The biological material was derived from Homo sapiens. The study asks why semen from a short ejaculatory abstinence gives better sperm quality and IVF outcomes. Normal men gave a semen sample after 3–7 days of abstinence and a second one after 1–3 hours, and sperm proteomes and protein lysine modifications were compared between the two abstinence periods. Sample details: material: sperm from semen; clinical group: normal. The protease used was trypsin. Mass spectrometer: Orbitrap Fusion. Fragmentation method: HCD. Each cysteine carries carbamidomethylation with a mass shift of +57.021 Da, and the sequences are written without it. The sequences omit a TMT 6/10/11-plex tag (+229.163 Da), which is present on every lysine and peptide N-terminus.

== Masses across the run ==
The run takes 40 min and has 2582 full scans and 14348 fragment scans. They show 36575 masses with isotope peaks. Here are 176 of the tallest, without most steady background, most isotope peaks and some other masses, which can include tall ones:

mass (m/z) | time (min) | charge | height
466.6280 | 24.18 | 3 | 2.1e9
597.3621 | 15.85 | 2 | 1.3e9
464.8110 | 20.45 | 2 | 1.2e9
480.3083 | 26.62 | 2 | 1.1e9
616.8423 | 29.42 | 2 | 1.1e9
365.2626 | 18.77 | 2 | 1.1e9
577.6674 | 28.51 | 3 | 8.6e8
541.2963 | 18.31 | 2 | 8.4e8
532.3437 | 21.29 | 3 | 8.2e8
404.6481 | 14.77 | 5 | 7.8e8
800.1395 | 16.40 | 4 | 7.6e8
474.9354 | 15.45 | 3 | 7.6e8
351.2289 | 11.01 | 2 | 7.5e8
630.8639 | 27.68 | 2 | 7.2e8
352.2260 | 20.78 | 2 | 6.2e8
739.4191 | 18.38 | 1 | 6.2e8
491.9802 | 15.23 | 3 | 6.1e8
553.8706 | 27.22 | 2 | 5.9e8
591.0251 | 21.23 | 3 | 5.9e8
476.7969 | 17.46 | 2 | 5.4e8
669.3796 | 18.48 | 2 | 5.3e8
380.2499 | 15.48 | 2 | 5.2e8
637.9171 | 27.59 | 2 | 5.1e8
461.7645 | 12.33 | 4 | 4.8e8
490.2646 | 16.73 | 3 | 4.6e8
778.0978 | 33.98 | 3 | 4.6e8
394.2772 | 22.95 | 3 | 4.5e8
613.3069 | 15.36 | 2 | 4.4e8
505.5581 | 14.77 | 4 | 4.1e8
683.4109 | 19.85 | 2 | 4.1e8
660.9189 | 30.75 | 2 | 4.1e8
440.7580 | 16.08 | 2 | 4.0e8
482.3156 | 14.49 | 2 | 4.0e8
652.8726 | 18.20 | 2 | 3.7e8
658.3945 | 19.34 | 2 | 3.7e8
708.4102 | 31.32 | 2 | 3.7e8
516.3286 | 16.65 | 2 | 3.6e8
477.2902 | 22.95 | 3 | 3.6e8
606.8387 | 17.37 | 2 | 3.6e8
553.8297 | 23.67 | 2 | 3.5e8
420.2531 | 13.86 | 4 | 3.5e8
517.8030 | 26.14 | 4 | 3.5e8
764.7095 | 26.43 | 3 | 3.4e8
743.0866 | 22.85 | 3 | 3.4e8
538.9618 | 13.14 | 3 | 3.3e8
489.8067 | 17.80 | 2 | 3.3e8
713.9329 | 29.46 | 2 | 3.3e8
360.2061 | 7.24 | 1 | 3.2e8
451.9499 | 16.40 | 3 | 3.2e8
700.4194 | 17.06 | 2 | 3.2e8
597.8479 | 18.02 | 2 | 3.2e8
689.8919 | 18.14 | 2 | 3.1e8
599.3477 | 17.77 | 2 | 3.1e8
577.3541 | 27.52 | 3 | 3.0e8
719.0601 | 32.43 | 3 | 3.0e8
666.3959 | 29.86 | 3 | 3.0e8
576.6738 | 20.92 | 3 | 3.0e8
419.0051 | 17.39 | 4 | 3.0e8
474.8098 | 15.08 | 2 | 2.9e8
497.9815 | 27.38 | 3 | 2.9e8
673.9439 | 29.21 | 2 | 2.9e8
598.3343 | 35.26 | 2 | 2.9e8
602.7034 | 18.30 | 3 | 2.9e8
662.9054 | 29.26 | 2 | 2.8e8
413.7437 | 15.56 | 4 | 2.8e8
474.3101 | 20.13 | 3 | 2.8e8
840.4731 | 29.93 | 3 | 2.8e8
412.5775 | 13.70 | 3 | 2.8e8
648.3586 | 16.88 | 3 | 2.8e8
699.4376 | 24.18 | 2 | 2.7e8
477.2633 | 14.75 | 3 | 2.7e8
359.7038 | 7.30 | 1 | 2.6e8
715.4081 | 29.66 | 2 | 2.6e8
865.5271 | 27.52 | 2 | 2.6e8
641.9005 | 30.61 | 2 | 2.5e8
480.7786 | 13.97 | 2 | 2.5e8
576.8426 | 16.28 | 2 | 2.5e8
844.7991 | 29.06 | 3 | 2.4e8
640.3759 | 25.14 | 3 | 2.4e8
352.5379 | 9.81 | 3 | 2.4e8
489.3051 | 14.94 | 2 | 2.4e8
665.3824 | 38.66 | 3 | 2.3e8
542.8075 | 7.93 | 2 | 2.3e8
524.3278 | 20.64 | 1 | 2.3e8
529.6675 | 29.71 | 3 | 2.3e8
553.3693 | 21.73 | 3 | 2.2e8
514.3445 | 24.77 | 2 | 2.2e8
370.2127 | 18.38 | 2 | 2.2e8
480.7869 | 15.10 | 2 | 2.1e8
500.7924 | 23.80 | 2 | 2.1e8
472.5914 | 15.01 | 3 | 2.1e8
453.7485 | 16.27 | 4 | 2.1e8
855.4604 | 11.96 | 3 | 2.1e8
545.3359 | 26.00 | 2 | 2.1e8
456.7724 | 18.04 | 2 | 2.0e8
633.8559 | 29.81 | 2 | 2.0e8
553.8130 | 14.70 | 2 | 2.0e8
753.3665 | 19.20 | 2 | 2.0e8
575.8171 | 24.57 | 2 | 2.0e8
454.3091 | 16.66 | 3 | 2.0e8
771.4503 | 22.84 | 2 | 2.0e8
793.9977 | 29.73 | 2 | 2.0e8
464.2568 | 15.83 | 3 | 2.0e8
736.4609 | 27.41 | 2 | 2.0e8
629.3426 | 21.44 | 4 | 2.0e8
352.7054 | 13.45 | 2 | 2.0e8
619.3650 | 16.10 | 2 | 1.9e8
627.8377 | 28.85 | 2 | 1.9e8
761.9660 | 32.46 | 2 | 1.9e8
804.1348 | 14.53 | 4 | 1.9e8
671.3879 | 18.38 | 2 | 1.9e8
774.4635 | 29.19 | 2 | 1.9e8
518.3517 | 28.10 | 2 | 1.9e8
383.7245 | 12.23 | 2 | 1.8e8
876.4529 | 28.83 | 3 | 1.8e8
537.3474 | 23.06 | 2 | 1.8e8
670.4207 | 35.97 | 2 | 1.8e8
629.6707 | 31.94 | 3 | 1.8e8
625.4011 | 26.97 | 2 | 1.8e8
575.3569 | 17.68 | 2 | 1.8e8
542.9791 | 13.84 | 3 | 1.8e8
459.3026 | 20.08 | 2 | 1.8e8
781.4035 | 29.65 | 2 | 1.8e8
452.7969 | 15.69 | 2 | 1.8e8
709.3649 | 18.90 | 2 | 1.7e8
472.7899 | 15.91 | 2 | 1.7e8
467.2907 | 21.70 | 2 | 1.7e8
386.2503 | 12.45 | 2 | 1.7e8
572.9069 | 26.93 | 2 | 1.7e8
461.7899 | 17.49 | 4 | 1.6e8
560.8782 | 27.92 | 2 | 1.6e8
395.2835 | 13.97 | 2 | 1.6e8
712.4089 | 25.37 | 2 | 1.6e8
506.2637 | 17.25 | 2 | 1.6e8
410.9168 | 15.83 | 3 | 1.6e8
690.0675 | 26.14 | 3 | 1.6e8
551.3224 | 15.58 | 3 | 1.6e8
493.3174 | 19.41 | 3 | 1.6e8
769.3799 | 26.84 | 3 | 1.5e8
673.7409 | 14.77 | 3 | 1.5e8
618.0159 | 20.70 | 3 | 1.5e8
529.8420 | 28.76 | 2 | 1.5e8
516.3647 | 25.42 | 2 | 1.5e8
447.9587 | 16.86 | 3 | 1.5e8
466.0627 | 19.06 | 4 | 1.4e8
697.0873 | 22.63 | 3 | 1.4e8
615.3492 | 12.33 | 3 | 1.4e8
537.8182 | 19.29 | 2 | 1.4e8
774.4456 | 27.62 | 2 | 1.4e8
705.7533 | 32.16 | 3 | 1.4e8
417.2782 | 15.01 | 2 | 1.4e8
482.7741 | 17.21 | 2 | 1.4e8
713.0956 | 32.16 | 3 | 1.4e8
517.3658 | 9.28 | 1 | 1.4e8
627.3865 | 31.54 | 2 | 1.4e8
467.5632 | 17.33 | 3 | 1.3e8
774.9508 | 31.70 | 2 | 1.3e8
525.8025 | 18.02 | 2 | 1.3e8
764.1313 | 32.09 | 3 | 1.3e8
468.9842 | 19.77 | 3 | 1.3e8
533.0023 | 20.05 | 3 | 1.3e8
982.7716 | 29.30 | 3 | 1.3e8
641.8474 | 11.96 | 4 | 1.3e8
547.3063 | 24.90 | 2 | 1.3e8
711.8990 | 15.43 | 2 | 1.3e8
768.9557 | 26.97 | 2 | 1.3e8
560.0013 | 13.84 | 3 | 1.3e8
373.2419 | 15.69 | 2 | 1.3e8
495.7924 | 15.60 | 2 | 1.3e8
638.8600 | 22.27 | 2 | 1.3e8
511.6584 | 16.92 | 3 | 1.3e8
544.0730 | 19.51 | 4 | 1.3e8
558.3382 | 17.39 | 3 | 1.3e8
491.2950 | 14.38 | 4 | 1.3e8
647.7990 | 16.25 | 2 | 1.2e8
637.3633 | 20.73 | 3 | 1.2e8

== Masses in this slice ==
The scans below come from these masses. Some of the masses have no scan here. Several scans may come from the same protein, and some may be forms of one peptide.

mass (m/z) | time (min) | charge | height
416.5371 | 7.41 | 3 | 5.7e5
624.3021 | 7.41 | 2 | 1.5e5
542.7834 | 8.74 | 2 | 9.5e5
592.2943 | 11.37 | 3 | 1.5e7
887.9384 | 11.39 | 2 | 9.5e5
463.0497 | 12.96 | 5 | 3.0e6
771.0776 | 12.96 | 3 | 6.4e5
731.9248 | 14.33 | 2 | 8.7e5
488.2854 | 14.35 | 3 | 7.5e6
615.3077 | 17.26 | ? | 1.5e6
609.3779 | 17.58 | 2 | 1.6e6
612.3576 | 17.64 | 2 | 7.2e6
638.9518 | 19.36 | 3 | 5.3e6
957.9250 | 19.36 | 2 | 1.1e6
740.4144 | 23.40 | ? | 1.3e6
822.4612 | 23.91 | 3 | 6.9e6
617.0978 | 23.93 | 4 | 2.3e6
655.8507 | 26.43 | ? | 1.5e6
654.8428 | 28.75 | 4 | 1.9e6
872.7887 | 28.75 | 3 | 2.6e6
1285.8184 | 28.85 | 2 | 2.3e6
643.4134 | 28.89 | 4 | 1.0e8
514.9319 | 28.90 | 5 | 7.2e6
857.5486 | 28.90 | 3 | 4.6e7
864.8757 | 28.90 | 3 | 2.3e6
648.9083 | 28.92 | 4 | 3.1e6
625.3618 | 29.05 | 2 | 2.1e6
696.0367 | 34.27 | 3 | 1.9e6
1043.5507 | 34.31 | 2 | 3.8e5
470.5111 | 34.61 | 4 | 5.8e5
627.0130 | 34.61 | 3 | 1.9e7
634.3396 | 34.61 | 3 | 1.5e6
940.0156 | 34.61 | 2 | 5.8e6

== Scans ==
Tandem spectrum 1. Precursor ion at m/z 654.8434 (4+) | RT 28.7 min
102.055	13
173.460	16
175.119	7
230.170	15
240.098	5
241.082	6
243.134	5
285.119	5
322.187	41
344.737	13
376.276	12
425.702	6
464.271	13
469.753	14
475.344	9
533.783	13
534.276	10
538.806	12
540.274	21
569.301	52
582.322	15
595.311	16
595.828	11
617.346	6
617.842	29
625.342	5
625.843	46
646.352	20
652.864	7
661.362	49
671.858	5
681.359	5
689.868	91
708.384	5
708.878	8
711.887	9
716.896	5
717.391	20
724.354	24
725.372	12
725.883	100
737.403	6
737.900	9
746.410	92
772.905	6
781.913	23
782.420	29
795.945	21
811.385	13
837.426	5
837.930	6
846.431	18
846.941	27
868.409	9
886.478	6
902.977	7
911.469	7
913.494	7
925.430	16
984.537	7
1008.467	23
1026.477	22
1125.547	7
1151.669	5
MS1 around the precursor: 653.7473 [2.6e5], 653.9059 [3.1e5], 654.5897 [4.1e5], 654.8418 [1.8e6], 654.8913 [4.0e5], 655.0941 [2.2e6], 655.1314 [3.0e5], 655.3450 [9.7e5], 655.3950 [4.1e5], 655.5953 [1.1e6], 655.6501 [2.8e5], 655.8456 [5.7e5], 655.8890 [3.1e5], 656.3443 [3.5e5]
ID: SFMESGGTVLSTNWSDVGKR
Conf.: 99%
From: Protein SGT1 homolog (SUGT1, Q9Y2Z0)
What each peak is: 175.119 -> y1 +R, 344.737 -> y4++ +VGK, 538.806 -> y7++ +WSD, 595.828 -> y8++ +N, 646.352 -> y9++ +T, 689.868 -> y10++ +S, 746.410 -> y11++ +L, 795.945 -> y12++ +V, 464.271 -> b2 +SF, 595.311 -> b3 +M, 724.354 -> b4 +E, 811.385 -> b5 +S, 868.409 -> b6 +G, 925.430 -> b7 +G, 1026.477 -> b8 +T, 1125.547 -> b9 +V, 681.359 -> y10-NH3++, 737.403 -> y11-H2O++, 737.900 -> y11-NH3++, 1008.467 -> b8-H2O, 102.055 -> immonium E, 230.170 -> cleaved tag

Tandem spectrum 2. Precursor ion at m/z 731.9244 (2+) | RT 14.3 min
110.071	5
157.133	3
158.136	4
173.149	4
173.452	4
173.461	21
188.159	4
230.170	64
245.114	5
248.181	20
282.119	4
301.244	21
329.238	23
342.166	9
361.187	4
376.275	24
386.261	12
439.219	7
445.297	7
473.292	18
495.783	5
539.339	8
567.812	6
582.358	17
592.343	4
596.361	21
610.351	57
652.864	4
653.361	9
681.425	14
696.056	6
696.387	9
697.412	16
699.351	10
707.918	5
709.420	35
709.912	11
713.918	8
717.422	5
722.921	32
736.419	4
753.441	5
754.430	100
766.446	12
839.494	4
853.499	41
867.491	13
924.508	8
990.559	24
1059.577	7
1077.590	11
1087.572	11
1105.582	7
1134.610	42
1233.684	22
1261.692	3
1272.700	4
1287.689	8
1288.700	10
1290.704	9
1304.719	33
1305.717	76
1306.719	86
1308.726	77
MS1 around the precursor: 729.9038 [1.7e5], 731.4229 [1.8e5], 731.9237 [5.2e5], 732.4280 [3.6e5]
ID: VGSHVGTGYK
Conf.: 99%
From: Stabilizer of axonemal microtubules 4 (SAXO4, Q7Z5V6)
What each peak is: 376.275 -> y1 +K, 539.339 -> y2 +Y, 596.361 -> y3 +G, 697.412 -> y4 +T, 754.430 -> y5 +G, 853.499 -> y6 +V, 990.559 -> y7 +H, 495.783 -> y7++, 1077.590 -> y8 +S, 1134.610 -> y9 +G, 567.812 -> y9++, 329.238 -> b1 +V, 386.261 -> b2 +G, 473.292 -> b3 +S, 610.351 -> b4 +H, 709.420 -> b5 +V, 766.446 -> b6 +G, 867.491 -> b7 +T, 924.508 -> b8 +G, 1087.572 -> b9 +Y, 736.419 -> y5-H2O, 1059.577 -> y8-H2O, 592.343 -> b4-H2O, 301.244 -> a1, 445.297 -> a3, 582.358 -> a4, 681.425 -> a5, 839.494 -> a7, 722.921 -> precursor-H2O++, 282.119 -> int(GSH), 110.071 -> immonium H, 230.170 -> cleaved tag

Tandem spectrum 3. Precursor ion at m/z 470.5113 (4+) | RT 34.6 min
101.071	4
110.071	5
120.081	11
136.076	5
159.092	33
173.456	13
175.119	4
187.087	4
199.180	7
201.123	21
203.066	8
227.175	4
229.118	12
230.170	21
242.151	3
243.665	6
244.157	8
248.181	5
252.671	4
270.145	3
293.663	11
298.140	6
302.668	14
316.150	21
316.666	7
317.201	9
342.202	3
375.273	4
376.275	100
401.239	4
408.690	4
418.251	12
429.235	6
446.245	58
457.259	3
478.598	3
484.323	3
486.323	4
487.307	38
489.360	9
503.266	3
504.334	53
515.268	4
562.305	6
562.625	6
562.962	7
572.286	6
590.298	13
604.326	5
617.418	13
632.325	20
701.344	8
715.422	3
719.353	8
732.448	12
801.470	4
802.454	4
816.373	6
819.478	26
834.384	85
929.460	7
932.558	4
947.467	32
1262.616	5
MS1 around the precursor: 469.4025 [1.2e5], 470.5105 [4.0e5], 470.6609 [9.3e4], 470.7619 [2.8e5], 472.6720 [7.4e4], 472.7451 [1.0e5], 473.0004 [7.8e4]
ID: SEWSDLLSDLQK
Conf.: 99%
From: ATP-dependent 6-phosphofructokinase, muscle type (PFKM, P08237)
What each peak is: 376.275 -> y1 +K, 504.334 -> y2 +Q, 252.671 -> y2++, 617.418 -> y3 +L, 732.448 -> y4 +D, 819.478 -> y5 +S, 932.558 -> y6 +L, 317.201 -> b1 +S, 446.245 -> b2 +E, 632.325 -> b3 +W, 719.353 -> b4 +S, 834.384 -> b5 +D, 947.467 -> b6 +L, 1262.616 -> b9 +LSD, 486.323 -> y2-H2O, 487.307 -> y2-NH3, 244.157 -> y2-NH3++, 715.422 -> y4-NH3, 801.470 -> y5-H2O, 802.454 -> y5-NH3, 401.239 -> y5-H2O++, 701.344 -> b4-H2O, 816.373 -> b5-H2O, 929.460 -> b6-H2O, 418.251 -> a2, 604.326 -> a3, 199.180 -> int(LL-CO), 201.123 -> int(LS), 203.066 -> int(SD), 227.175 -> int(LL), 229.118 -> int(DL), 242.151 -> int(LQ), 298.140 -> int(SDL-H2O), 316.150 -> int(SDL), 342.202 -> int(DLL), 429.235 -> int(SDLL), 101.071 -> immonium Q, 159.092 -> immonium W, 230.170 -> cleaved tag

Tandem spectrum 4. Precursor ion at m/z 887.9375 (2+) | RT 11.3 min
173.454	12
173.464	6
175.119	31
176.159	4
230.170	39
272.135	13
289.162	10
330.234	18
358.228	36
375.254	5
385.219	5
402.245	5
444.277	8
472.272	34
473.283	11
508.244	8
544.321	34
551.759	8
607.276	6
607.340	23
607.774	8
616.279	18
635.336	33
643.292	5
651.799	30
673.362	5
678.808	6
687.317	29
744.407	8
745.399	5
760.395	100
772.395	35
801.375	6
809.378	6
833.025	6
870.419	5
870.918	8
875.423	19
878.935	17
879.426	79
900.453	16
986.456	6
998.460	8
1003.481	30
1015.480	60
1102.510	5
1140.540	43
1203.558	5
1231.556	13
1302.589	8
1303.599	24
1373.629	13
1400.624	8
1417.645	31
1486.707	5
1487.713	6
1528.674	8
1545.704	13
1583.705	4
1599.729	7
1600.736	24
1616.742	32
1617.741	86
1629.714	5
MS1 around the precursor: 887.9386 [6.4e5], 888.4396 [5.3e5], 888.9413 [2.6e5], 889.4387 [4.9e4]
ID: QNYHQDSEAAINR
Conf.: 99%
From: Ferritin heavy chain (FTH1, P02794)
What each peak is: 175.119 -> y1 +R, 289.162 -> y2 +N, 402.245 -> y3 +I, 473.283 -> y4 +A, 544.321 -> y5 +A, 673.362 -> y6 +E, 760.395 -> y7 +S, 875.423 -> y8 +D, 1003.481 -> y9 +Q, 1140.540 -> y10 +H, 1303.599 -> y11 +Y, 1417.645 -> y12 +N, 358.228 -> b1 +Q, 472.272 -> b2 +N, 635.336 -> b3 +Y, 772.395 -> b4 +H, 900.453 -> b5 +Q, 1015.480 -> b6 +D, 508.244 -> b6++, 1102.510 -> b7 +S, 551.759 -> b7++, 1231.556 -> b8 +E, 616.279 -> b8++, 1302.589 -> b9 +A, 651.799 -> b9++, 1373.629 -> b10 +A, 687.317 -> b10++, 1486.707 -> b11 +I, 272.135 -> y2-NH3, 385.219 -> y3-NH3, 986.456 -> y9-NH3, 1400.624 -> y12-NH3, 998.460 -> b6-NH3, 607.276 -> b8-H2O++, 643.292 -> b9-NH3++, 678.808 -> b10-NH3++, 330.234 -> a1, 444.277 -> a2, 607.340 -> a3, 1203.558 -> a8, 878.935 -> precursor-H2O++, 879.426 -> precursor-NH3++, 230.170 -> cleaved tag, 607.774 -> b8-H2O++ iso1, 1487.713 -> b11 iso1

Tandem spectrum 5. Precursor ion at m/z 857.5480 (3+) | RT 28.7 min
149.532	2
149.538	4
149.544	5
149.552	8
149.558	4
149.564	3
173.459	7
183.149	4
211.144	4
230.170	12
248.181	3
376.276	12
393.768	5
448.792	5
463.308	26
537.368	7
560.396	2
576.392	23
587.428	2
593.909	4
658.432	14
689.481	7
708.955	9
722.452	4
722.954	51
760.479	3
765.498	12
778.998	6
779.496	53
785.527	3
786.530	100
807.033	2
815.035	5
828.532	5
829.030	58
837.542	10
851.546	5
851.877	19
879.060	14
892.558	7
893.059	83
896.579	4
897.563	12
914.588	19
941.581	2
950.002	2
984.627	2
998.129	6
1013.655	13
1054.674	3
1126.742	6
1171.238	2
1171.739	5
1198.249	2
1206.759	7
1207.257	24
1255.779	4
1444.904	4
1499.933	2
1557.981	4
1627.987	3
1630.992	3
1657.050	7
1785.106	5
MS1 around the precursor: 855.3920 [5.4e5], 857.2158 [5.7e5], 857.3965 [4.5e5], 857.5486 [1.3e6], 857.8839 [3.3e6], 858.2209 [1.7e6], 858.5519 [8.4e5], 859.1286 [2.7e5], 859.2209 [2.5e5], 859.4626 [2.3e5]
ID: KKELEEIVQPIISK
Conf.: 99%
From: Endoplasmic reticulum chaperone BiP (HSPA5, P11021)
What each peak is: 376.276 -> y1 +K, 463.308 -> y2 +S, 576.392 -> y3 +I, 689.481 -> y4 +I, 786.530 -> y5 +P, 393.768 -> y5++, 914.588 -> y6 +Q, 1013.655 -> y7 +V, 1126.742 -> y8 +I, 1255.779 -> y9 +E, 587.428 -> b1 +K, 537.368 -> b3++ +KE, 593.909 -> b4++ +L, 658.432 -> b5++ +E, 1444.904 -> b6 +E, 722.954 -> b6++, 1557.981 -> b7 +I, 779.496 -> b7++, 1657.050 -> b8 +V, 829.030 -> b8++, 1785.106 -> b9 +Q, 893.059 -> b9++, 941.581 -> b10++ +P, 998.129 -> b11++ +I, 1054.674 -> b12++ +I, 896.579 -> y6-H2O, 897.563 -> y6-NH3, 448.792 -> y6-H2O++, 851.546 -> precursor-H2O+++, 851.877 -> precursor-NH3+++, 183.149 -> int(PI-CO), 211.144 -> int(PI), 230.170 -> cleaved tag

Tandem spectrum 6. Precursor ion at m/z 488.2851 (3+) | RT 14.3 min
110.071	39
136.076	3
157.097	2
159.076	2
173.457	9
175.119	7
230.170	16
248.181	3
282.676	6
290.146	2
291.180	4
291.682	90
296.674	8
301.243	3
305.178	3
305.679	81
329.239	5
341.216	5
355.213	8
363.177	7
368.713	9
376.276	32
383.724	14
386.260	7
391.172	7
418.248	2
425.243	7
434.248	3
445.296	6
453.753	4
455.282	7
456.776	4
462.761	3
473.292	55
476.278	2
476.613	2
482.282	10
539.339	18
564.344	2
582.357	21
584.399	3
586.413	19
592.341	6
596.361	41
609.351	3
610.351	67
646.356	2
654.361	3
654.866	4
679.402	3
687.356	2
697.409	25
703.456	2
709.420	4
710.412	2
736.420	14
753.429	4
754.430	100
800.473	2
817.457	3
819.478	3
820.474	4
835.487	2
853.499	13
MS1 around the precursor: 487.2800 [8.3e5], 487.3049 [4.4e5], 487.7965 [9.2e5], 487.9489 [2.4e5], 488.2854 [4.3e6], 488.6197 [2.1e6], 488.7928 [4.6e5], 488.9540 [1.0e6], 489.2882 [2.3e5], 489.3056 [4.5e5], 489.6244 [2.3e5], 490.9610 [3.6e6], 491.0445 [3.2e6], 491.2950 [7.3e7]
The same neutral mass as scan 2, in a different charge state and at about the same time. Shared peaks include that scan's b4, b5, y1, y2, y3, y4, y5 and y6.
ID: VGSHVGTGYK
Conf.: 99%
From: Stabilizer of axonemal microtubules 4 (SAXO4, Q7Z5V6)
What each peak is: 376.276 -> y1 +K, 539.339 -> y2 +Y, 596.361 -> y3 +G, 697.409 -> y4 +T, 754.430 -> y5 +G, 853.499 -> y6 +V, 329.239 -> b1 +V, 386.260 -> b2 +G, 473.292 -> b3 +S, 610.351 -> b4 +H, 305.679 -> b4++, 709.420 -> b5 +V, 355.213 -> b5++, 383.724 -> b6++ +G, 434.248 -> b7++ +T, 462.761 -> b8++ +G, 679.402 -> y4-H2O, 736.420 -> y5-H2O, 368.713 -> y5-H2O++, 835.487 -> y6-H2O, 418.248 -> y6-H2O++, 455.282 -> b3-H2O, 592.341 -> b4-H2O, 296.674 -> b4-H2O++, 425.243 -> b7-H2O++, 453.753 -> b8-H2O++, 301.243 -> a1, 445.296 -> a3, 582.357 -> a4, 482.282 -> precursor-H2O+++, 157.097 -> int(VG), 159.076 -> int(GT), 110.071 -> immonium H, 136.076 -> immonium Y, 230.170 -> cleaved tag

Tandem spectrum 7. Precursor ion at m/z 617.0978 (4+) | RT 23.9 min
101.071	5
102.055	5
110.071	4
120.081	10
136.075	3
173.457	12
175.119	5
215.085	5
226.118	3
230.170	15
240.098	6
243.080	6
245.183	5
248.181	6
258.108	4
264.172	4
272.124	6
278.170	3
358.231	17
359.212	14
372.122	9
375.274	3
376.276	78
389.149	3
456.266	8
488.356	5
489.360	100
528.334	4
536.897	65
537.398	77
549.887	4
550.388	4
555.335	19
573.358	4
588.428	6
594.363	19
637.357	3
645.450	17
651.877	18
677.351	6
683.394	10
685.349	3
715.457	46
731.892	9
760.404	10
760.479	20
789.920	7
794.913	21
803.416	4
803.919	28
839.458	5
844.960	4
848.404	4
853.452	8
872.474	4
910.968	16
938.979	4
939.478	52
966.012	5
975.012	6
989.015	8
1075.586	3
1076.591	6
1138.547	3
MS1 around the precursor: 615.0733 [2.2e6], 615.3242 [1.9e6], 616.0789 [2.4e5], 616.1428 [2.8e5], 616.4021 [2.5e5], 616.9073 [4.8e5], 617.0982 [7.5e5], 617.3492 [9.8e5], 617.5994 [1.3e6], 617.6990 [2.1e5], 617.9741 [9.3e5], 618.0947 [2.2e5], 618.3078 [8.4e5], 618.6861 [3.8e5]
ID: EPVQFKDCGSVDGVIK
Conf.: 99%
From: NPC intracellular cholesterol transporter 2 (NPC2, P61916)
What each peak is: 376.276 -> y1 +K, 489.360 -> y2 +I, 245.183 -> y2++, 588.428 -> y3 +V, 645.450 -> y4 +G, 760.479 -> y5 +D, 359.212 -> b1 +E, 456.266 -> b2 +P, 555.335 -> b3 +V, 683.394 -> b4 +Q, 594.363 -> b6++ +FK, 651.877 -> b7++ +D, 731.892 -> b8++ +C, 760.404 -> b9++ +G, 803.919 -> b10++ +S, 853.452 -> b11++ +V, 910.968 -> b12++ +D, 939.478 -> b13++ +G, 989.015 -> b14++ +V, 794.913 -> b10-H2O++, 272.124 -> int(VDG), 101.071 -> immonium Q, 102.055 -> immonium E, 120.081 -> immonium F, 230.170 -> cleaved tag

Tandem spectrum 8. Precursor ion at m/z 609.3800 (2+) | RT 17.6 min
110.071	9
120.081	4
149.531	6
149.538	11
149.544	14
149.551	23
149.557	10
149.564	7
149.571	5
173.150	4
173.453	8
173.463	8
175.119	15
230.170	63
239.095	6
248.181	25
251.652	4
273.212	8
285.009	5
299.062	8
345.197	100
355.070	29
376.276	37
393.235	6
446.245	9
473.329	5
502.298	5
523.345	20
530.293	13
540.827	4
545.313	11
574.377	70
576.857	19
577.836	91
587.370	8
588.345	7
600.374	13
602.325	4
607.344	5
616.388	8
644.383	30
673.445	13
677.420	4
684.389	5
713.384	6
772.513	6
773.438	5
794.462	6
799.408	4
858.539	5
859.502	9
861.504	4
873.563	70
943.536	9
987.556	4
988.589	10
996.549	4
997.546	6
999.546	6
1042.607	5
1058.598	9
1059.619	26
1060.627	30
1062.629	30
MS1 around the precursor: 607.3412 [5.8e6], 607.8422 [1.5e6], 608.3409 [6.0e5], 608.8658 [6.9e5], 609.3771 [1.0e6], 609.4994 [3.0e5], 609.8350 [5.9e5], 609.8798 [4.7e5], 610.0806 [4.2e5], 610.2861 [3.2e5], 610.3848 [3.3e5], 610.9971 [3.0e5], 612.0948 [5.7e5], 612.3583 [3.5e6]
ID: N[+0.9840]TVVPTK
Conf.: 98%
From: Endoplasmic reticulum chaperone BiP (HSPA5, P11021)
What each peak is: 376.276 -> y1 +K, 574.377 -> y3 +PT, 673.445 -> y4 +V, 772.513 -> y5 +V, 873.563 -> y6 +T, 345.197 -> b1 +N[+0.9840], 446.245 -> b2 +T, 545.313 -> b3 +V, 644.383 -> b4 +V, 616.388 -> a4, 600.374 -> precursor-H2O++, 230.170 -> cleaved tag

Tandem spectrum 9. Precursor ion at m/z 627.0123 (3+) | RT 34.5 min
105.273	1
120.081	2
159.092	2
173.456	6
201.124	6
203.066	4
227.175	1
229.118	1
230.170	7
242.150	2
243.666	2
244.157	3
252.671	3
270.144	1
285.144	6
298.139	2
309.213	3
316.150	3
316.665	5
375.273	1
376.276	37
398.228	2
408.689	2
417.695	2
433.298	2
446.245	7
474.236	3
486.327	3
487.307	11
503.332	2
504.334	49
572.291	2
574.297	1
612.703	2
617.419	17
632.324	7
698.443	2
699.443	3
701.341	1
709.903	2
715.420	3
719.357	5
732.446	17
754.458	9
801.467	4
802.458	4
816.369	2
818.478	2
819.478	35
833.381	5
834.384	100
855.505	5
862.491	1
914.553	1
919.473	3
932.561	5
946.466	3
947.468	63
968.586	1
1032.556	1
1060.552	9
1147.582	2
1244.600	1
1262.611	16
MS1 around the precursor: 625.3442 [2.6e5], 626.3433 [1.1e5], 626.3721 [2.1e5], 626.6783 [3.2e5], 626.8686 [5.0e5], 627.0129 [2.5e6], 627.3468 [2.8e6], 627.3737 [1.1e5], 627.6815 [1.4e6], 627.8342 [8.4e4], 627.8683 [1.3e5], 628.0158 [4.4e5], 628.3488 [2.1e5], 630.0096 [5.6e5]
The same neutral mass as scan 3, at another charge and at about the same time. Recurring here: that scan's b9, y1, y2, y2++, y3, y4, y5 and y6.
ID: SEWSDLLSDLQK
Conf.: 99%
From: ATP-dependent 6-phosphofructokinase, muscle type (PFKM, P08237)
What each peak is: 376.276 -> y1 +K, 504.334 -> y2 +Q, 252.671 -> y2++, 617.419 -> y3 +L, 309.213 -> y3++, 732.446 -> y4 +D, 819.478 -> y5 +S, 932.561 -> y6 +L, 446.245 -> b2 +SE, 632.324 -> b3 +W, 719.357 -> b4 +S, 834.384 -> b5 +D, 947.468 -> b6 +L, 1060.552 -> b7 +L, 1147.582 -> b8 +S, 1262.611 -> b9 +D, 486.327 -> y2-H2O, 487.307 -> y2-NH3, 244.157 -> y2-NH3++, 715.420 -> y4-NH3, 801.467 -> y5-H2O, 802.458 -> y5-NH3, 914.553 -> y6-H2O, 701.341 -> b4-H2O, 816.369 -> b5-H2O, 1244.600 -> b9-H2O, 919.473 -> a6, 1032.556 -> a7, 201.124 -> int(LS), 203.066 -> int(SD), 227.175 -> int(LL), 229.118 -> int(DL), 242.150 -> int(LQ), 298.139 -> int(SDL-H2O), 316.150 -> int(SDL), 159.092 -> immonium W, 230.170 -> cleaved tag

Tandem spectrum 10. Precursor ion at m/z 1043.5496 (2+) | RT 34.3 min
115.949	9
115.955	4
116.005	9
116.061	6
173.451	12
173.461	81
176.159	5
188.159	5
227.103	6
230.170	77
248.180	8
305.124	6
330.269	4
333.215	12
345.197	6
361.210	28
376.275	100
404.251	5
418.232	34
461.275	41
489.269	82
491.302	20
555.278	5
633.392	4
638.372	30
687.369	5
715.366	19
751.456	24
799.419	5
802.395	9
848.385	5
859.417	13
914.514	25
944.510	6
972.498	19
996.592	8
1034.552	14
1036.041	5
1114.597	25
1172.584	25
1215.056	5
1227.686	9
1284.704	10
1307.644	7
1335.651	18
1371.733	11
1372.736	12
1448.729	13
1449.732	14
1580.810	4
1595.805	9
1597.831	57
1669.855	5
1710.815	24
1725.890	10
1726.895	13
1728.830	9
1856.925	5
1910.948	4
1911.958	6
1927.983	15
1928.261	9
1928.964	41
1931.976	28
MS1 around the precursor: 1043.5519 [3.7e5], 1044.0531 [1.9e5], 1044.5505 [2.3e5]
ID: MGAPESGLAEYLFDK
Conf.: 99%
From: Ferritin heavy chain (FTH1, P02794)
What each peak is: 376.275 -> y1 +K, 491.302 -> y2 +D, 638.372 -> y3 +F, 751.456 -> y4 +L, 914.514 -> y5 +Y, 1114.597 -> y7 +AE, 1227.686 -> y8 +L, 1284.704 -> y9 +G, 1371.733 -> y10 +S, 1597.831 -> y12 +PE, 799.419 -> y12++, 1725.890 -> y14 +GA, 361.210 -> b1 +M, 418.232 -> b2 +G, 489.269 -> b3 +A, 715.366 -> b5 +PE, 802.395 -> b6 +S, 859.417 -> b7 +G, 972.498 -> b8 +L, 1172.584 -> b10 +AE, 1335.651 -> b11 +Y, 1448.729 -> b12 +L, 1595.805 -> b13 +F, 1710.815 -> b14 +D, 1580.810 -> y12-NH3, 333.215 -> a1, 461.275 -> a3, 687.369 -> a5, 944.510 -> a8, 1307.644 -> a11, 1034.552 -> precursor-H2O++, 227.103 -> int(PE), 555.278 -> int(PESGLA), 230.170 -> cleaved tag, 1372.736 -> y10 iso1, 1449.732 -> b12 iso1, 1726.895 -> y14 iso1

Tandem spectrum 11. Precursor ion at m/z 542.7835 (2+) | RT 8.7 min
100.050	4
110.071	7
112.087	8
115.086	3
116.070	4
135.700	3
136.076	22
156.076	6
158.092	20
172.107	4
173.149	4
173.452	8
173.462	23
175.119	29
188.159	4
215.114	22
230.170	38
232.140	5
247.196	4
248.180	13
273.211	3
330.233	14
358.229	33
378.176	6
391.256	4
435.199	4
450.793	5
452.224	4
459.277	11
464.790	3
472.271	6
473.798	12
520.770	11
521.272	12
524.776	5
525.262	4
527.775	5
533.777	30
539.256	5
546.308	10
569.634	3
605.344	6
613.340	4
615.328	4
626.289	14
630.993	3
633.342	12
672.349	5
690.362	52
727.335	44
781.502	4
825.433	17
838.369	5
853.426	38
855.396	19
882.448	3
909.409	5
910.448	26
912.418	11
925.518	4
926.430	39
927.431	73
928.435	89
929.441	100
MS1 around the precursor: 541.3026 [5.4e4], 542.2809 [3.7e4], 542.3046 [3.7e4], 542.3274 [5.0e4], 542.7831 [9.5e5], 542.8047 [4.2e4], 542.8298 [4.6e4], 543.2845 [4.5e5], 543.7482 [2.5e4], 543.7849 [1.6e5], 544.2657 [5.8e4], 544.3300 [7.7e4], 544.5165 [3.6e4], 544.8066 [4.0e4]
ID: QTSSGYGR
Conf.: 99%
From: Stabilizer of axonemal microtubules 4 (SAXO4, Q7Z5V6)
What each peak is: 175.119 -> y1 +R, 232.140 -> y2 +G, 452.224 -> y4 +GY, 539.256 -> y5 +S, 626.289 -> y6 +S, 727.335 -> y7 +T, 358.229 -> b1 +Q, 459.277 -> b2 +T, 546.308 -> b3 +S, 633.342 -> b4 +S, 690.362 -> b5 +G, 853.426 -> b6 +Y, 910.448 -> b7 +G, 158.092 -> y1-NH3, 215.114 -> y2-NH3, 378.176 -> y3-NH3, 435.199 -> y4-NH3, 615.328 -> b4-H2O, 672.349 -> b5-H2O, 330.233 -> a1, 605.344 -> a4, 825.433 -> a6, 882.448 -> a7, 533.777 -> precursor-H2O++, 112.087 -> immonium R-NH3, 136.076 -> immonium Y, 230.170 -> cleaved tag

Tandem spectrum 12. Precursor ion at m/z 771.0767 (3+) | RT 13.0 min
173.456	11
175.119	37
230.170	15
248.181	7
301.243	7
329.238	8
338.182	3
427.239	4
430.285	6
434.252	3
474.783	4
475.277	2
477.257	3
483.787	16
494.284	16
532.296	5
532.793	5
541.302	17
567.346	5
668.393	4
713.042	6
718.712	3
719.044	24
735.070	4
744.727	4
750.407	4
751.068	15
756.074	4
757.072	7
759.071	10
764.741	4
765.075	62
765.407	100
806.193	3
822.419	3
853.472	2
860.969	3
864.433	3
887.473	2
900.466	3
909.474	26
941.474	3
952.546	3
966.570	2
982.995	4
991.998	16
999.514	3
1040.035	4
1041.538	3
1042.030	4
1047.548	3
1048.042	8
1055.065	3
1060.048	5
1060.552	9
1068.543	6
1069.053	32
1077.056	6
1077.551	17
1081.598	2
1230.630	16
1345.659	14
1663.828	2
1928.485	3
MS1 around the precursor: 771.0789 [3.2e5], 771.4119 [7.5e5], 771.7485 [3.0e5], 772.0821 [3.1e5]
ID: VTHTGQVYDDKDYRR
Conf.: 99%
From: NADH dehydrogenase [ubiquinone] iron-sulfur protein 6, mitochondrial (NDUFS6, O75380)
What each peak is: 175.119 -> y1 +R, 494.284 -> y3 +YR, 966.570 -> y5 +KD, 483.787 -> y5++, 1081.598 -> y6 +D, 541.302 -> y6++, 822.419 -> y11++, 941.474 -> y13++ +HT, 991.998 -> y14++ +T, 329.238 -> b1 +V, 430.285 -> b2 +T, 567.346 -> b3 +H, 668.393 -> b4 +T, 853.472 -> b6 +GQ, 427.239 -> b6++, 952.546 -> b7 +V, 1230.630 -> b9 +YD, 1345.659 -> b10 +D, 909.474 -> b12++ +KD, 1069.053 -> b14++ +YR, 477.257 -> y3-NH3, 474.783 -> y5-H2O++, 475.277 -> y5-NH3++, 532.296 -> y6-H2O++, 532.793 -> y6-NH3++, 864.433 -> y12-NH3++, 982.995 -> y14-H2O++, 900.466 -> b12-H2O++, 1060.048 -> b14-H2O++, 1060.552 -> b14-NH3++, 301.243 -> a1, 765.075 -> precursor-H2O+++, 765.407 -> precursor-NH3+++, 230.170 -> cleaved tag

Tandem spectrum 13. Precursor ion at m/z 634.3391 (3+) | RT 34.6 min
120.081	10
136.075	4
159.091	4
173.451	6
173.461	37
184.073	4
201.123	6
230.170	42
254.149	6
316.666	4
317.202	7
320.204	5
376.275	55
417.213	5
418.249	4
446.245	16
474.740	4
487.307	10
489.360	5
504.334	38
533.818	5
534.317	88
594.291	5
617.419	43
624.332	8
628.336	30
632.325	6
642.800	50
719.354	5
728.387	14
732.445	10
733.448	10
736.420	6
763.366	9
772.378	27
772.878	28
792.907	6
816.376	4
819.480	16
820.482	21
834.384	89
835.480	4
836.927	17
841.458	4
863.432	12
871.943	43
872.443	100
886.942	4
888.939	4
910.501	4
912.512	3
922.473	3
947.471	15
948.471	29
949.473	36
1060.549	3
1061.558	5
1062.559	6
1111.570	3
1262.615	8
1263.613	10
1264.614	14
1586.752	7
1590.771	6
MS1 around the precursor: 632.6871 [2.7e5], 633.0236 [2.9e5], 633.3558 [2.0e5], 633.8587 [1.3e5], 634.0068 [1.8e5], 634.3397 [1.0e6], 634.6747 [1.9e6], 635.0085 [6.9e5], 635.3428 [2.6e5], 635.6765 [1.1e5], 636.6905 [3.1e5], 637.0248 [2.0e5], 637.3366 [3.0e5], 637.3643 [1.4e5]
ID: unidentified

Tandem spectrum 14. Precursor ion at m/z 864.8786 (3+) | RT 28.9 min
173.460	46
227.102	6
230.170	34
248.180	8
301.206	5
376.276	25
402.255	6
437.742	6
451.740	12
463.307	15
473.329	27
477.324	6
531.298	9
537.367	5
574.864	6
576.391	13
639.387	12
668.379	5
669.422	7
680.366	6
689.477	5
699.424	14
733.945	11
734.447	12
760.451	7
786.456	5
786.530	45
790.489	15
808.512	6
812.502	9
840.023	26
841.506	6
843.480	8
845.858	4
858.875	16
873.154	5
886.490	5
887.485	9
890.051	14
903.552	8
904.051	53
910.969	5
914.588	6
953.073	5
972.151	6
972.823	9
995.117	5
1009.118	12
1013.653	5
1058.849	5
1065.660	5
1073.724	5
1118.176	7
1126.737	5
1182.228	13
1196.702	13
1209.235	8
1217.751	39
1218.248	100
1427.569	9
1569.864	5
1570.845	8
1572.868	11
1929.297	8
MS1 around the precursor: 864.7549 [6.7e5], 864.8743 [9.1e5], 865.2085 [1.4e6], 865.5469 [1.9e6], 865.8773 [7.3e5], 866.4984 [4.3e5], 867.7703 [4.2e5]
Relative to scan 5, the neutral mass is about 21.99 Da heavier. The peaks in common include that scan's y1, y2, y3, y4, y5, y6, y7 and y8. Shifted by that mass, divided by the ion's charge: scan 5's b6++ to 733.945, b7++ to 790.489, b8++ to 840.023, b9++ to 904.051, b11++ to 1009.118.
ID: KKELEEIVQPIISK plus a sodium ion in place of a proton (+21.982 Da), site not determined
Conf.: 90%
From: Endoplasmic reticulum chaperone BiP (HSPA5, P11021)
What each peak is: 376.276 -> y1 +K, 463.307 -> y2 +S, 576.391 -> y3 +I, 689.477 -> y4 +I, 786.530 -> y5 +P, 914.588 -> y6 +Q, 1013.653 -> y7 +V, 1126.737 -> y8 +I, 639.387 -> y9++ +E[+21.9819], 760.451 -> y11++ +LE, 1073.724 -> b3 +KKE, 537.367 -> b3++, 733.945 -> b6++ +LEE[+21.9819], 790.489 -> b7++ +I, 840.023 -> b8++ +V, 904.051 -> b9++ +Q, 1009.118 -> b11++ +PI, 1065.660 -> b12++ +I, 858.875 -> precursor-H2O+++, 230.170 -> cleaved tag, 734.447 -> b6++ iso1

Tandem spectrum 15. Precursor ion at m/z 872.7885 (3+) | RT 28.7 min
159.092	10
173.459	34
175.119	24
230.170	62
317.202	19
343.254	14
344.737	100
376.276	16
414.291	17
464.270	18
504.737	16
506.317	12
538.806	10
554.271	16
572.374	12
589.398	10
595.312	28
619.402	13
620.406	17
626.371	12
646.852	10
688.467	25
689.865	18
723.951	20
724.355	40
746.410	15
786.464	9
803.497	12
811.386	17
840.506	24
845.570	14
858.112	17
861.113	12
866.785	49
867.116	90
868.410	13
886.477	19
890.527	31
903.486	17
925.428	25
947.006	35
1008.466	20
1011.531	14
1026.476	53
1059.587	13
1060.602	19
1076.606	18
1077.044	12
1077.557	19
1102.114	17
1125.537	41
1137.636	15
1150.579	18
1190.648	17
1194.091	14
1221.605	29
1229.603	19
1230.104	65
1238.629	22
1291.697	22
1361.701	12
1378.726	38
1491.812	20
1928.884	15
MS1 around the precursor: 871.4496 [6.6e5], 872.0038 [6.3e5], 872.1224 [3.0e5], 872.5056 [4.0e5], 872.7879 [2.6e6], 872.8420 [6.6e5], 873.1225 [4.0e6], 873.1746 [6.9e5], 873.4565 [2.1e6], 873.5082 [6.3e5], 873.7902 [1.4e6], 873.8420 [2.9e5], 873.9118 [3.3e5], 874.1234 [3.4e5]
Same neutral mass as scan 1, at another charge and at about the same time. The peaks in common include that scan's b7, b8, b9, y1, y4++, y7++, y10++ and y11++.
ID: SFMESGGTVLSTNWSDVGKR
Conf.: 99%
From: Protein SGT1 homolog (SUGT1, Q9Y2Z0)
What each peak is: 175.119 -> y1 +R, 589.398 -> y3 +GK, 688.467 -> y4 +V, 344.737 -> y4++, 803.497 -> y5 +D, 890.527 -> y6 +S, 1076.606 -> y7 +W, 538.806 -> y7++, 1190.648 -> y8 +N, 1291.697 -> y9 +T, 1378.726 -> y10 +S, 689.865 -> y10++, 1491.812 -> y11 +L, 746.410 -> y11++, 903.486 -> y15++, 947.006 -> y16++ +S, 1011.531 -> y17++ +E, 1077.044 -> y18++ +M, 1150.579 -> y19++ +F, 317.202 -> b1 +S, 464.270 -> b2 +F, 595.312 -> b3 +M, 724.355 -> b4 +E, 811.386 -> b5 +S, 868.410 -> b6 +G, 925.428 -> b7 +G, 1026.476 -> b8 +T, 1125.537 -> b9 +V, 1238.629 -> b10 +L, 1928.884 -> b16, 572.374 -> y3-NH3, 786.464 -> y5-NH3, 1059.587 -> y7-NH3, 1361.701 -> y10-NH3, 1008.466 -> b8-H2O, 866.785 -> precursor-H2O+++, 867.116 -> precursor-NH3+++, 159.092 -> immonium W, 230.170 -> cleaved tag

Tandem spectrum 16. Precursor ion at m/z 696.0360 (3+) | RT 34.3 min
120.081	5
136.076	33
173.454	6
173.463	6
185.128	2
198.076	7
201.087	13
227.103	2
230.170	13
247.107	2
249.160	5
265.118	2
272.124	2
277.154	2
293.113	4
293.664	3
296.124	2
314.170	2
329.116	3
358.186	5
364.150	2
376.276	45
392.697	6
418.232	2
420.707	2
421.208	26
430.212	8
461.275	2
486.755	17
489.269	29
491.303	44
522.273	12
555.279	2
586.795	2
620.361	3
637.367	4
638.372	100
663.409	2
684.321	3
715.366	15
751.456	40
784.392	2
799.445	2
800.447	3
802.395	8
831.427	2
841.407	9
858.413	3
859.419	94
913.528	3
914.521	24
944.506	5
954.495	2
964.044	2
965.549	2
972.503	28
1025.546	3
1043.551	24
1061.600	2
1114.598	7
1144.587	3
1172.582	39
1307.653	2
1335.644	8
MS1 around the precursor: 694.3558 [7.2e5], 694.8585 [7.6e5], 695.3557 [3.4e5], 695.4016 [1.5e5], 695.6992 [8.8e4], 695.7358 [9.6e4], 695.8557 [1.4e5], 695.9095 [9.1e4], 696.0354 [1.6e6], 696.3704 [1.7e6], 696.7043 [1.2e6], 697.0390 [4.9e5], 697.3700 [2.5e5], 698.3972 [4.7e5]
Same neutral mass as scan 10, in a different charge state and at about the same time. Shared peaks include that scan's b10, b11, y1, y2, y3, y4, y5 and y7.
ID: MGAPESGLAEYLFDK
Conf.: 99%
From: Ferritin heavy chain (FTH1, P02794)
What each peak is: 376.276 -> y1 +K, 491.303 -> y2 +D, 638.372 -> y3 +F, 751.456 -> y4 +L, 914.521 -> y5 +Y, 1114.598 -> y7 +AE, 418.232 -> b2 +MG, 489.269 -> b3 +A, 715.366 -> b5 +PE, 802.395 -> b6 +S, 859.419 -> b7 +G, 972.503 -> b8 +L, 1172.582 -> b10 +AE, 1335.644 -> b11 +Y, 620.361 -> y3-H2O, 784.392 -> b6-H2O, 841.407 -> b7-H2O, 954.495 -> b8-H2O, 461.275 -> a3, 831.427 -> a7, 944.506 -> a8, 1144.587 -> a10, 1307.653 -> a11, 1043.551 -> precursor++, 185.128 -> int(LA), 201.087 -> int(AE), 227.103 -> int(PE), 249.160 -> int(YL-CO), 265.118 -> int(EY-CO), 277.154 -> int(YL), 293.113 -> int(EY), 314.170 -> int(LAE), 364.150 -> int(AEY), 555.279 -> int(PESGLA), 120.081 -> immonium F, 136.076 -> immonium Y, 230.170 -> cleaved tag

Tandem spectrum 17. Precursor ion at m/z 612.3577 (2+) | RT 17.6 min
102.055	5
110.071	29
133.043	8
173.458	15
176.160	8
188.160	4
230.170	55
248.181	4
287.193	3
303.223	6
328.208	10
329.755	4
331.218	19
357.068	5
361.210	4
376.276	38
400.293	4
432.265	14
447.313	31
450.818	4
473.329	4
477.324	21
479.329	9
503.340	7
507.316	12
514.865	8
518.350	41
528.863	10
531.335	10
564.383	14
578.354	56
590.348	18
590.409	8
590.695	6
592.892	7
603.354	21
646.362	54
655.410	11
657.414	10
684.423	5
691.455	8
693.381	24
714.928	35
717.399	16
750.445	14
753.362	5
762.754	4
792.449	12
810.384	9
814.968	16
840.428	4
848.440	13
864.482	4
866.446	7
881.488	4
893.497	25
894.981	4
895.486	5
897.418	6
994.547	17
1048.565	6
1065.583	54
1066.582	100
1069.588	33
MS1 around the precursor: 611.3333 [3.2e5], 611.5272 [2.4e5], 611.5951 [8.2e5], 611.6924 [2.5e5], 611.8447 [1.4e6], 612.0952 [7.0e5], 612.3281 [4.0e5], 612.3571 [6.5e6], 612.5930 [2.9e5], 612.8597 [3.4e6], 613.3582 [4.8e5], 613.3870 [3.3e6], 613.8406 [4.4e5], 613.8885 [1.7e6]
ID: TTVDAMK
Conf.: 99%
From: Charged multivesicular body protein 5 (CHMP5, Q9NZZ3)
What each peak is: 376.276 -> y1 +K, 507.316 -> y2 +M, 578.354 -> y3 +A, 693.381 -> y4 +D, 792.449 -> y5 +V, 893.497 -> y6 +T, 331.218 -> b1 +T, 432.265 -> b2 +T, 531.335 -> b3 +V, 646.362 -> b4 +D, 717.399 -> b5 +A, 848.440 -> b6 +M, 303.223 -> a1, 503.340 -> a3, 603.354 -> precursor-H2O++, 230.170 -> cleaved tag

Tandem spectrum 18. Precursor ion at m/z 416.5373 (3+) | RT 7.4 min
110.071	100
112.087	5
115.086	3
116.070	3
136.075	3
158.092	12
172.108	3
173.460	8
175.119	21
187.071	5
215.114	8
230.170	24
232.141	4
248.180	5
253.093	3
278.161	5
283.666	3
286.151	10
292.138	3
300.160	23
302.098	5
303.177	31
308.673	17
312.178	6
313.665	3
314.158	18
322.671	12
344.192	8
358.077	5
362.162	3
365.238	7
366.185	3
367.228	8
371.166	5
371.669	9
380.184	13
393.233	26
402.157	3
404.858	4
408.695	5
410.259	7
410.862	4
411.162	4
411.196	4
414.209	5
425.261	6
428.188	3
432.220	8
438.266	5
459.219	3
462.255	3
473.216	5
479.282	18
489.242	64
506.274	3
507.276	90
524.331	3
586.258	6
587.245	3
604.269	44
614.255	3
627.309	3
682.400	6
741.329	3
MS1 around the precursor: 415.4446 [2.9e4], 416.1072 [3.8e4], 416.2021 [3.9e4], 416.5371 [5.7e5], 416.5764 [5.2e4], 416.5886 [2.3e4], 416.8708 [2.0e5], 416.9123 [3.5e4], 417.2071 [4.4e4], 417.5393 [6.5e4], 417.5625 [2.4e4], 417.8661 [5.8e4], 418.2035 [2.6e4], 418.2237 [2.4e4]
ID: YNHDGEAGR
Conf.: 99%
From: Protein misato homolog 1 (MSTO1, Q9BUK6)
What each peak is: 175.119 -> y1 +R, 232.141 -> y2 +G, 303.177 -> y3 +A, 432.220 -> y4 +E, 489.242 -> y5 +G, 604.269 -> y6 +D, 741.329 -> y7 +H, 371.166 -> y7++, 428.188 -> y8++ +N, 393.233 -> b1 +Y, 507.276 -> b2 +N, 322.671 -> b3++ +H, 380.184 -> b4++ +D, 408.695 -> b5++ +G, 473.216 -> b6++ +E, 158.092 -> y1-NH3, 215.114 -> y2-NH3, 286.151 -> y3-NH3, 414.209 -> y4-H2O, 586.258 -> y6-H2O, 587.245 -> y6-NH3, 362.162 -> y7-H2O++, 627.309 -> b3-NH3, 313.665 -> b3-H2O++, 314.158 -> b3-NH3++, 371.669 -> b4-NH3++, 365.238 -> a1, 479.282 -> a2, 410.862 -> precursor-NH3+++, 187.071 -> int(GE), 253.093 -> int(HD), 302.098 -> int(DGE), 110.071 -> immonium H, 112.087 -> immonium R-NH3, 136.075 -> immonium Y, 230.170 -> cleaved tag, 411.196 -> precursor-NH3+++ iso1

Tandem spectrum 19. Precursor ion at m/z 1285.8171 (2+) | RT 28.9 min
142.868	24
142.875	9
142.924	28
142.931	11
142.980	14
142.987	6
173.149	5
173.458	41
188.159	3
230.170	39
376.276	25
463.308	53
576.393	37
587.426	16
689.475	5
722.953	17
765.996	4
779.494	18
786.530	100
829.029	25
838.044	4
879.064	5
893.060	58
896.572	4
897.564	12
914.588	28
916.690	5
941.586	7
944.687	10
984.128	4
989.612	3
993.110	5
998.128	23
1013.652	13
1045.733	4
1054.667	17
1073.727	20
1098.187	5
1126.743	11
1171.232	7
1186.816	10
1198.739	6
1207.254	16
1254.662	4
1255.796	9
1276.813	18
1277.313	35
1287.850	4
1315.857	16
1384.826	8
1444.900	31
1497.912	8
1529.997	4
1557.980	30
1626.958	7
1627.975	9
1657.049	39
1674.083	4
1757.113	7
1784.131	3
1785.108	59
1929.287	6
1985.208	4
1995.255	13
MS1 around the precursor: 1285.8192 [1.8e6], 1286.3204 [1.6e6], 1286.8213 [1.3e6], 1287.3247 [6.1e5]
Same neutral mass as scan 5, at another charge and at about the same time. Recurring here: scan 5's y2, y3, y4, y5, y6, y7, y8 and y9.
ID: KKELEEIVQPIISK
Conf.: 99%
From: Endoplasmic reticulum chaperone BiP (HSPA5, P11021)
What each peak is: 376.276 -> y1 +K, 463.308 -> y2 +S, 576.393 -> y3 +I, 689.475 -> y4 +I, 786.530 -> y5 +P, 914.588 -> y6 +Q, 1013.652 -> y7 +V, 1126.743 -> y8 +I, 1255.796 -> y9 +E, 1384.826 -> y10 +E, 1497.912 -> y11 +L, 1626.958 -> y12 +E, 587.426 -> b1 +K, 944.687 -> b2 +K, 1073.727 -> b3 +E, 1186.816 -> b4 +L, 1315.857 -> b5 +E, 1444.900 -> b6 +E, 1557.980 -> b7 +I, 779.494 -> b7++, 1657.049 -> b8 +V, 829.029 -> b8++, 1785.108 -> b9 +Q, 893.060 -> b9++, 941.586 -> b10++ +P, 1995.255 -> b11 +I, 998.128 -> b11++, 1054.667 -> b12++ +I, 1098.187 -> b13++ +S, 896.572 -> y6-H2O, 897.564 -> y6-NH3, 989.612 -> b11-NH3++, 916.690 -> a2, 1045.733 -> a3, 1529.997 -> a7, 1757.113 -> a9, 1276.813 -> precursor-H2O++, 1277.313 -> precursor-NH3++, 230.170 -> cleaved tag, 1627.975 -> y12 iso1

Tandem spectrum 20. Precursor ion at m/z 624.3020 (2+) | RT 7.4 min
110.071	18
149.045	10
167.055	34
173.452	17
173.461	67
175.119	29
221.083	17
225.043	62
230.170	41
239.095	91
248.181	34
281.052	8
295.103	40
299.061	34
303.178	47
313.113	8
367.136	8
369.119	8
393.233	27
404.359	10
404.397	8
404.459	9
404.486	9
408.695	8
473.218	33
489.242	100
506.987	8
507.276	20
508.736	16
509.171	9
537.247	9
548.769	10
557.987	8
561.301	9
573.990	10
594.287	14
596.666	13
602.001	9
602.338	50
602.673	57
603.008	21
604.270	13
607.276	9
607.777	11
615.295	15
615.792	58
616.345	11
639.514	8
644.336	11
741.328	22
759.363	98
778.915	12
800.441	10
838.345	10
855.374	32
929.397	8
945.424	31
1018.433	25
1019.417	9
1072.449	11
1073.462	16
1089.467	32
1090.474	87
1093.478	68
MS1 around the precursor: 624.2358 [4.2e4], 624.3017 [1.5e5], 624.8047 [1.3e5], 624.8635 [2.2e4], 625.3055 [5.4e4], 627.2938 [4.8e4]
The same neutral mass as scan 18, in a different charge state and at about the same time. Shared peaks include that scan's b2, b5++, b6++, y1, y3, y5, y6 and y7.
ID: YNHDGEAGR
Conf.: 99%
From: Protein misato homolog 1 (MSTO1, Q9BUK6)
What each peak is: 175.119 -> y1 +R, 303.178 -> y3 +AG, 489.242 -> y5 +GE, 604.270 -> y6 +D, 741.328 -> y7 +H, 855.374 -> y8 +N, 393.233 -> b1 +Y, 507.276 -> b2 +N, 644.336 -> b3 +H, 759.363 -> b4 +D, 408.695 -> b5++ +G, 945.424 -> b6 +E, 473.218 -> b6++, 508.736 -> b7++ +A, 537.247 -> b8++ +G, 838.345 -> y8-NH3, 616.345 -> a3, 615.295 -> precursor-H2O++, 615.792 -> precursor-NH3++, 367.136 -> int(NHD), 110.071 -> immonium H, 230.170 -> cleaved tag

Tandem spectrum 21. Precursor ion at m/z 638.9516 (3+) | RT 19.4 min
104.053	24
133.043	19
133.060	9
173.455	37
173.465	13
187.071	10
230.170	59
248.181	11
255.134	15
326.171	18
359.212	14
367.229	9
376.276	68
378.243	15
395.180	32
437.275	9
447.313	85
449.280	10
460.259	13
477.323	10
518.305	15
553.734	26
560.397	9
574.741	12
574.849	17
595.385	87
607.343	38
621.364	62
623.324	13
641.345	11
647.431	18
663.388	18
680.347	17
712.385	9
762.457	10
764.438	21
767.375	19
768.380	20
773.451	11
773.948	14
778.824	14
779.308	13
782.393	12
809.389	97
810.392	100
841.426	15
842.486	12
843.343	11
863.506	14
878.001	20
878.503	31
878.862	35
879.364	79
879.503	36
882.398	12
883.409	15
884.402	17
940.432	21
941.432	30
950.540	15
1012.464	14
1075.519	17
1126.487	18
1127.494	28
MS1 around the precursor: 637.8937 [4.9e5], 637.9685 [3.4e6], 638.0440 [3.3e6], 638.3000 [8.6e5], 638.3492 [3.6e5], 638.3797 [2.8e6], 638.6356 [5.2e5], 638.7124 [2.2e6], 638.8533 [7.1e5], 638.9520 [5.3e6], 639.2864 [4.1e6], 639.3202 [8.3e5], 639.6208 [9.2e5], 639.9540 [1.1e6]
ID: ETYGEMADCCAK with a sodium ion in place of a proton (+21.982 Da); the site is not settled
Conf.: 90%
From: Albumin (ALB, P02768)
What each peak is: 376.276 -> y1 +K, 447.313 -> y2 +A, 607.343 -> y3 +C, 767.375 -> y4 +C, 553.734 -> y7++ +MAD[+21.9819], 778.824 -> y11++, 359.212 -> b1 +E, 460.259 -> b2 +T, 623.324 -> b3 +Y, 680.347 -> b4 +G, 809.389 -> b5 +E, 940.432 -> b6 +M, 104.053 -> immonium M, 133.043 -> immonium C(cam), 230.170 -> cleaved tag, 810.392 -> b5 iso1

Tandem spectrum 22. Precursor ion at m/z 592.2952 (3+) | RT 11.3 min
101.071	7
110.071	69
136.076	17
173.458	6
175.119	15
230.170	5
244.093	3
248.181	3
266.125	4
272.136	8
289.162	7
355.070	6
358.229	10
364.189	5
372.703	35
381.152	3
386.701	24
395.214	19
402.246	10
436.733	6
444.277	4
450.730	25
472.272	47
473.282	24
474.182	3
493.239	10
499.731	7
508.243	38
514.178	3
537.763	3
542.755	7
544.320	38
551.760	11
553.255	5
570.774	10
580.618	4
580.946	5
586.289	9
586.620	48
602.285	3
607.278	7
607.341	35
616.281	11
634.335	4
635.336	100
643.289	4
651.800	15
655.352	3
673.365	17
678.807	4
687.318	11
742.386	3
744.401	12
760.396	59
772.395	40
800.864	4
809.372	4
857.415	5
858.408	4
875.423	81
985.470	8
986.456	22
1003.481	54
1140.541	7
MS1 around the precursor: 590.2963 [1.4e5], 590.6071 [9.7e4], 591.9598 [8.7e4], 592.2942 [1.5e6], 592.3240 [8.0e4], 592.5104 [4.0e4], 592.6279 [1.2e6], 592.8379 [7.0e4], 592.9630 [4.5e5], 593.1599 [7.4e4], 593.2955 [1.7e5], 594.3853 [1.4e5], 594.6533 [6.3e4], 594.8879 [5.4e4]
Same neutral mass as scan 4, at another charge and at about the same time. The peaks in common include that scan's y3, y4, y5, y6, y7, y8, y9 and y10.
ID: QNYHQDSEAAINR
Conf.: 99%
From: Ferritin heavy chain (FTH1, P02794)
What each peak is: 175.119 -> y1 +R, 289.162 -> y2 +N, 402.246 -> y3 +I, 473.282 -> y4 +A, 544.320 -> y5 +A, 673.365 -> y6 +E, 760.396 -> y7 +S, 875.423 -> y8 +D, 1003.481 -> y9 +Q, 1140.541 -> y10 +H, 570.774 -> y10++, 358.229 -> b1 +Q, 472.272 -> b2 +N, 635.336 -> b3 +Y, 772.395 -> b4 +H, 386.701 -> b4++, 450.730 -> b5++ +Q, 508.243 -> b6++ +D, 551.760 -> b7++ +S, 616.281 -> b8++ +E, 651.800 -> b9++ +A, 687.318 -> b10++ +A, 272.136 -> y2-NH3, 655.352 -> y6-H2O, 742.386 -> y7-H2O, 857.415 -> y8-H2O, 985.470 -> y9-H2O, 986.456 -> y9-NH3, 493.239 -> y9-H2O++, 499.731 -> b6-NH3++, 542.755 -> b7-H2O++, 607.278 -> b8-H2O++, 643.289 -> b9-NH3++, 678.807 -> b10-NH3++, 444.277 -> a2, 607.341 -> a3, 744.401 -> a4, 586.289 -> precursor-H2O+++, 586.620 -> precursor-NH3+++, 244.093 -> int(QD), 266.125 -> int(HQ), 381.152 -> int(HQD), 101.071 -> immonium Q, 110.071 -> immonium H, 136.076 -> immonium Y, 230.170 -> cleaved tag

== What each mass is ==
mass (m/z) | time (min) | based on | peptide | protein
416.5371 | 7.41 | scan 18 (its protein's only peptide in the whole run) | YNHDGEAGR | MSTO1 (rests on one peptide)
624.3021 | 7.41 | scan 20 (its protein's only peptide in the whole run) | YNHDGEAGR | MSTO1 (rests on one peptide)
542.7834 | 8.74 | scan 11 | QTSSGYGR | SAXO4
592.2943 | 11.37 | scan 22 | QNYHQDSEAAINR | FTH1
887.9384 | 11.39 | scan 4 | QNYHQDSEAAINR | FTH1
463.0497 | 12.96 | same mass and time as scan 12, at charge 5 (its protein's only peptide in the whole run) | VTHTGQVYDDKDYRR | NDUFS6 (rests on one peptide)
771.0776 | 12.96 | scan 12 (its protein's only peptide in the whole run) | VTHTGQVYDDKDYRR | NDUFS6 (rests on one peptide)
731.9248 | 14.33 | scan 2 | VGSHVGTGYK | SAXO4
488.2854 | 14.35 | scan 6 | VGSHVGTGYK | SAXO4
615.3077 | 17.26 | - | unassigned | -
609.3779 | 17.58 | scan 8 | N[+0.9840]TVVPTK | HSPA5
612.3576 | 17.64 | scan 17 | TTVDAMK | CHMP5
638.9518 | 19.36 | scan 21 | ETYGEMADCCAK, carrying a sodium ion in place of a proton (+21.982 Da) at an undetermined site | ALB
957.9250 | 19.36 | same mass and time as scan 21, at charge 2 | ETYGEMADCCAK and a sodium ion in place of a proton (+21.982 Da), position not fixed by the fragments | ALB
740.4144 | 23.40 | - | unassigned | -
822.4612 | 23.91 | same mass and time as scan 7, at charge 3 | EPVQFKDCGSVDGVIK | NPC2
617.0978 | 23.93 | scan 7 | EPVQFKDCGSVDGVIK | NPC2
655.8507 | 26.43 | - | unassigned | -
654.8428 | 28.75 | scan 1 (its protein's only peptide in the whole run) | SFMESGGTVLSTNWSDVGKR | SUGT1 (rests on one peptide)
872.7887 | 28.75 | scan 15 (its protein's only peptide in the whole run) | SFMESGGTVLSTNWSDVGKR | SUGT1 (rests on one peptide)
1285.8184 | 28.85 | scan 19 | KKELEEIVQPIISK | HSPA5
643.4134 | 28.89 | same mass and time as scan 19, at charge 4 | KKELEEIVQPIISK | HSPA5
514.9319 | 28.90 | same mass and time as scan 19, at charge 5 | KKELEEIVQPIISK | HSPA5
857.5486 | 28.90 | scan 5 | KKELEEIVQPIISK | HSPA5
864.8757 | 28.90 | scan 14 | KKELEEIVQPIISK + a sodium ion in place of a proton (+21.982 Da) (site open) | HSPA5
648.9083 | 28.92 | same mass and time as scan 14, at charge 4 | KKELEEIVQPIISK + a sodium ion in place of a proton (+21.982 Da) (site open) | HSPA5
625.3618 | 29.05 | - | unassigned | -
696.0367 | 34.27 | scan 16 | MGAPESGLAEYLFDK | FTH1
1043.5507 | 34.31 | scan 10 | MGAPESGLAEYLFDK | FTH1
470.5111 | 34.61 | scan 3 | SEWSDLLSDLQK | PFKM
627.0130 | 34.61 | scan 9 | SEWSDLLSDLQK | PFKM
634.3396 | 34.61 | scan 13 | unassigned | -
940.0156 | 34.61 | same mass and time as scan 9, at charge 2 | SEWSDLLSDLQK | PFKM

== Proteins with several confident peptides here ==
- Scans 2, 6 and 11: 2 peptides of Stabilizer of axonemal microtubules 4 (SAXO4, Q7Z5V6). These scans cover residues 45-54 and 109-116 of its 425 residues.
- Scans 4, 10, 16 and 22: 2 peptides of Ferritin heavy chain (FTH1, P02794). These scans cover residues 11-23 and 159-173 of its 183 residues.
- Scans 5, 8, 14 and 19: 2 peptides of Endoplasmic reticulum chaperone BiP (HSPA5, P11021). These scans cover residues 440-446 and 620-633 of its 654 residues.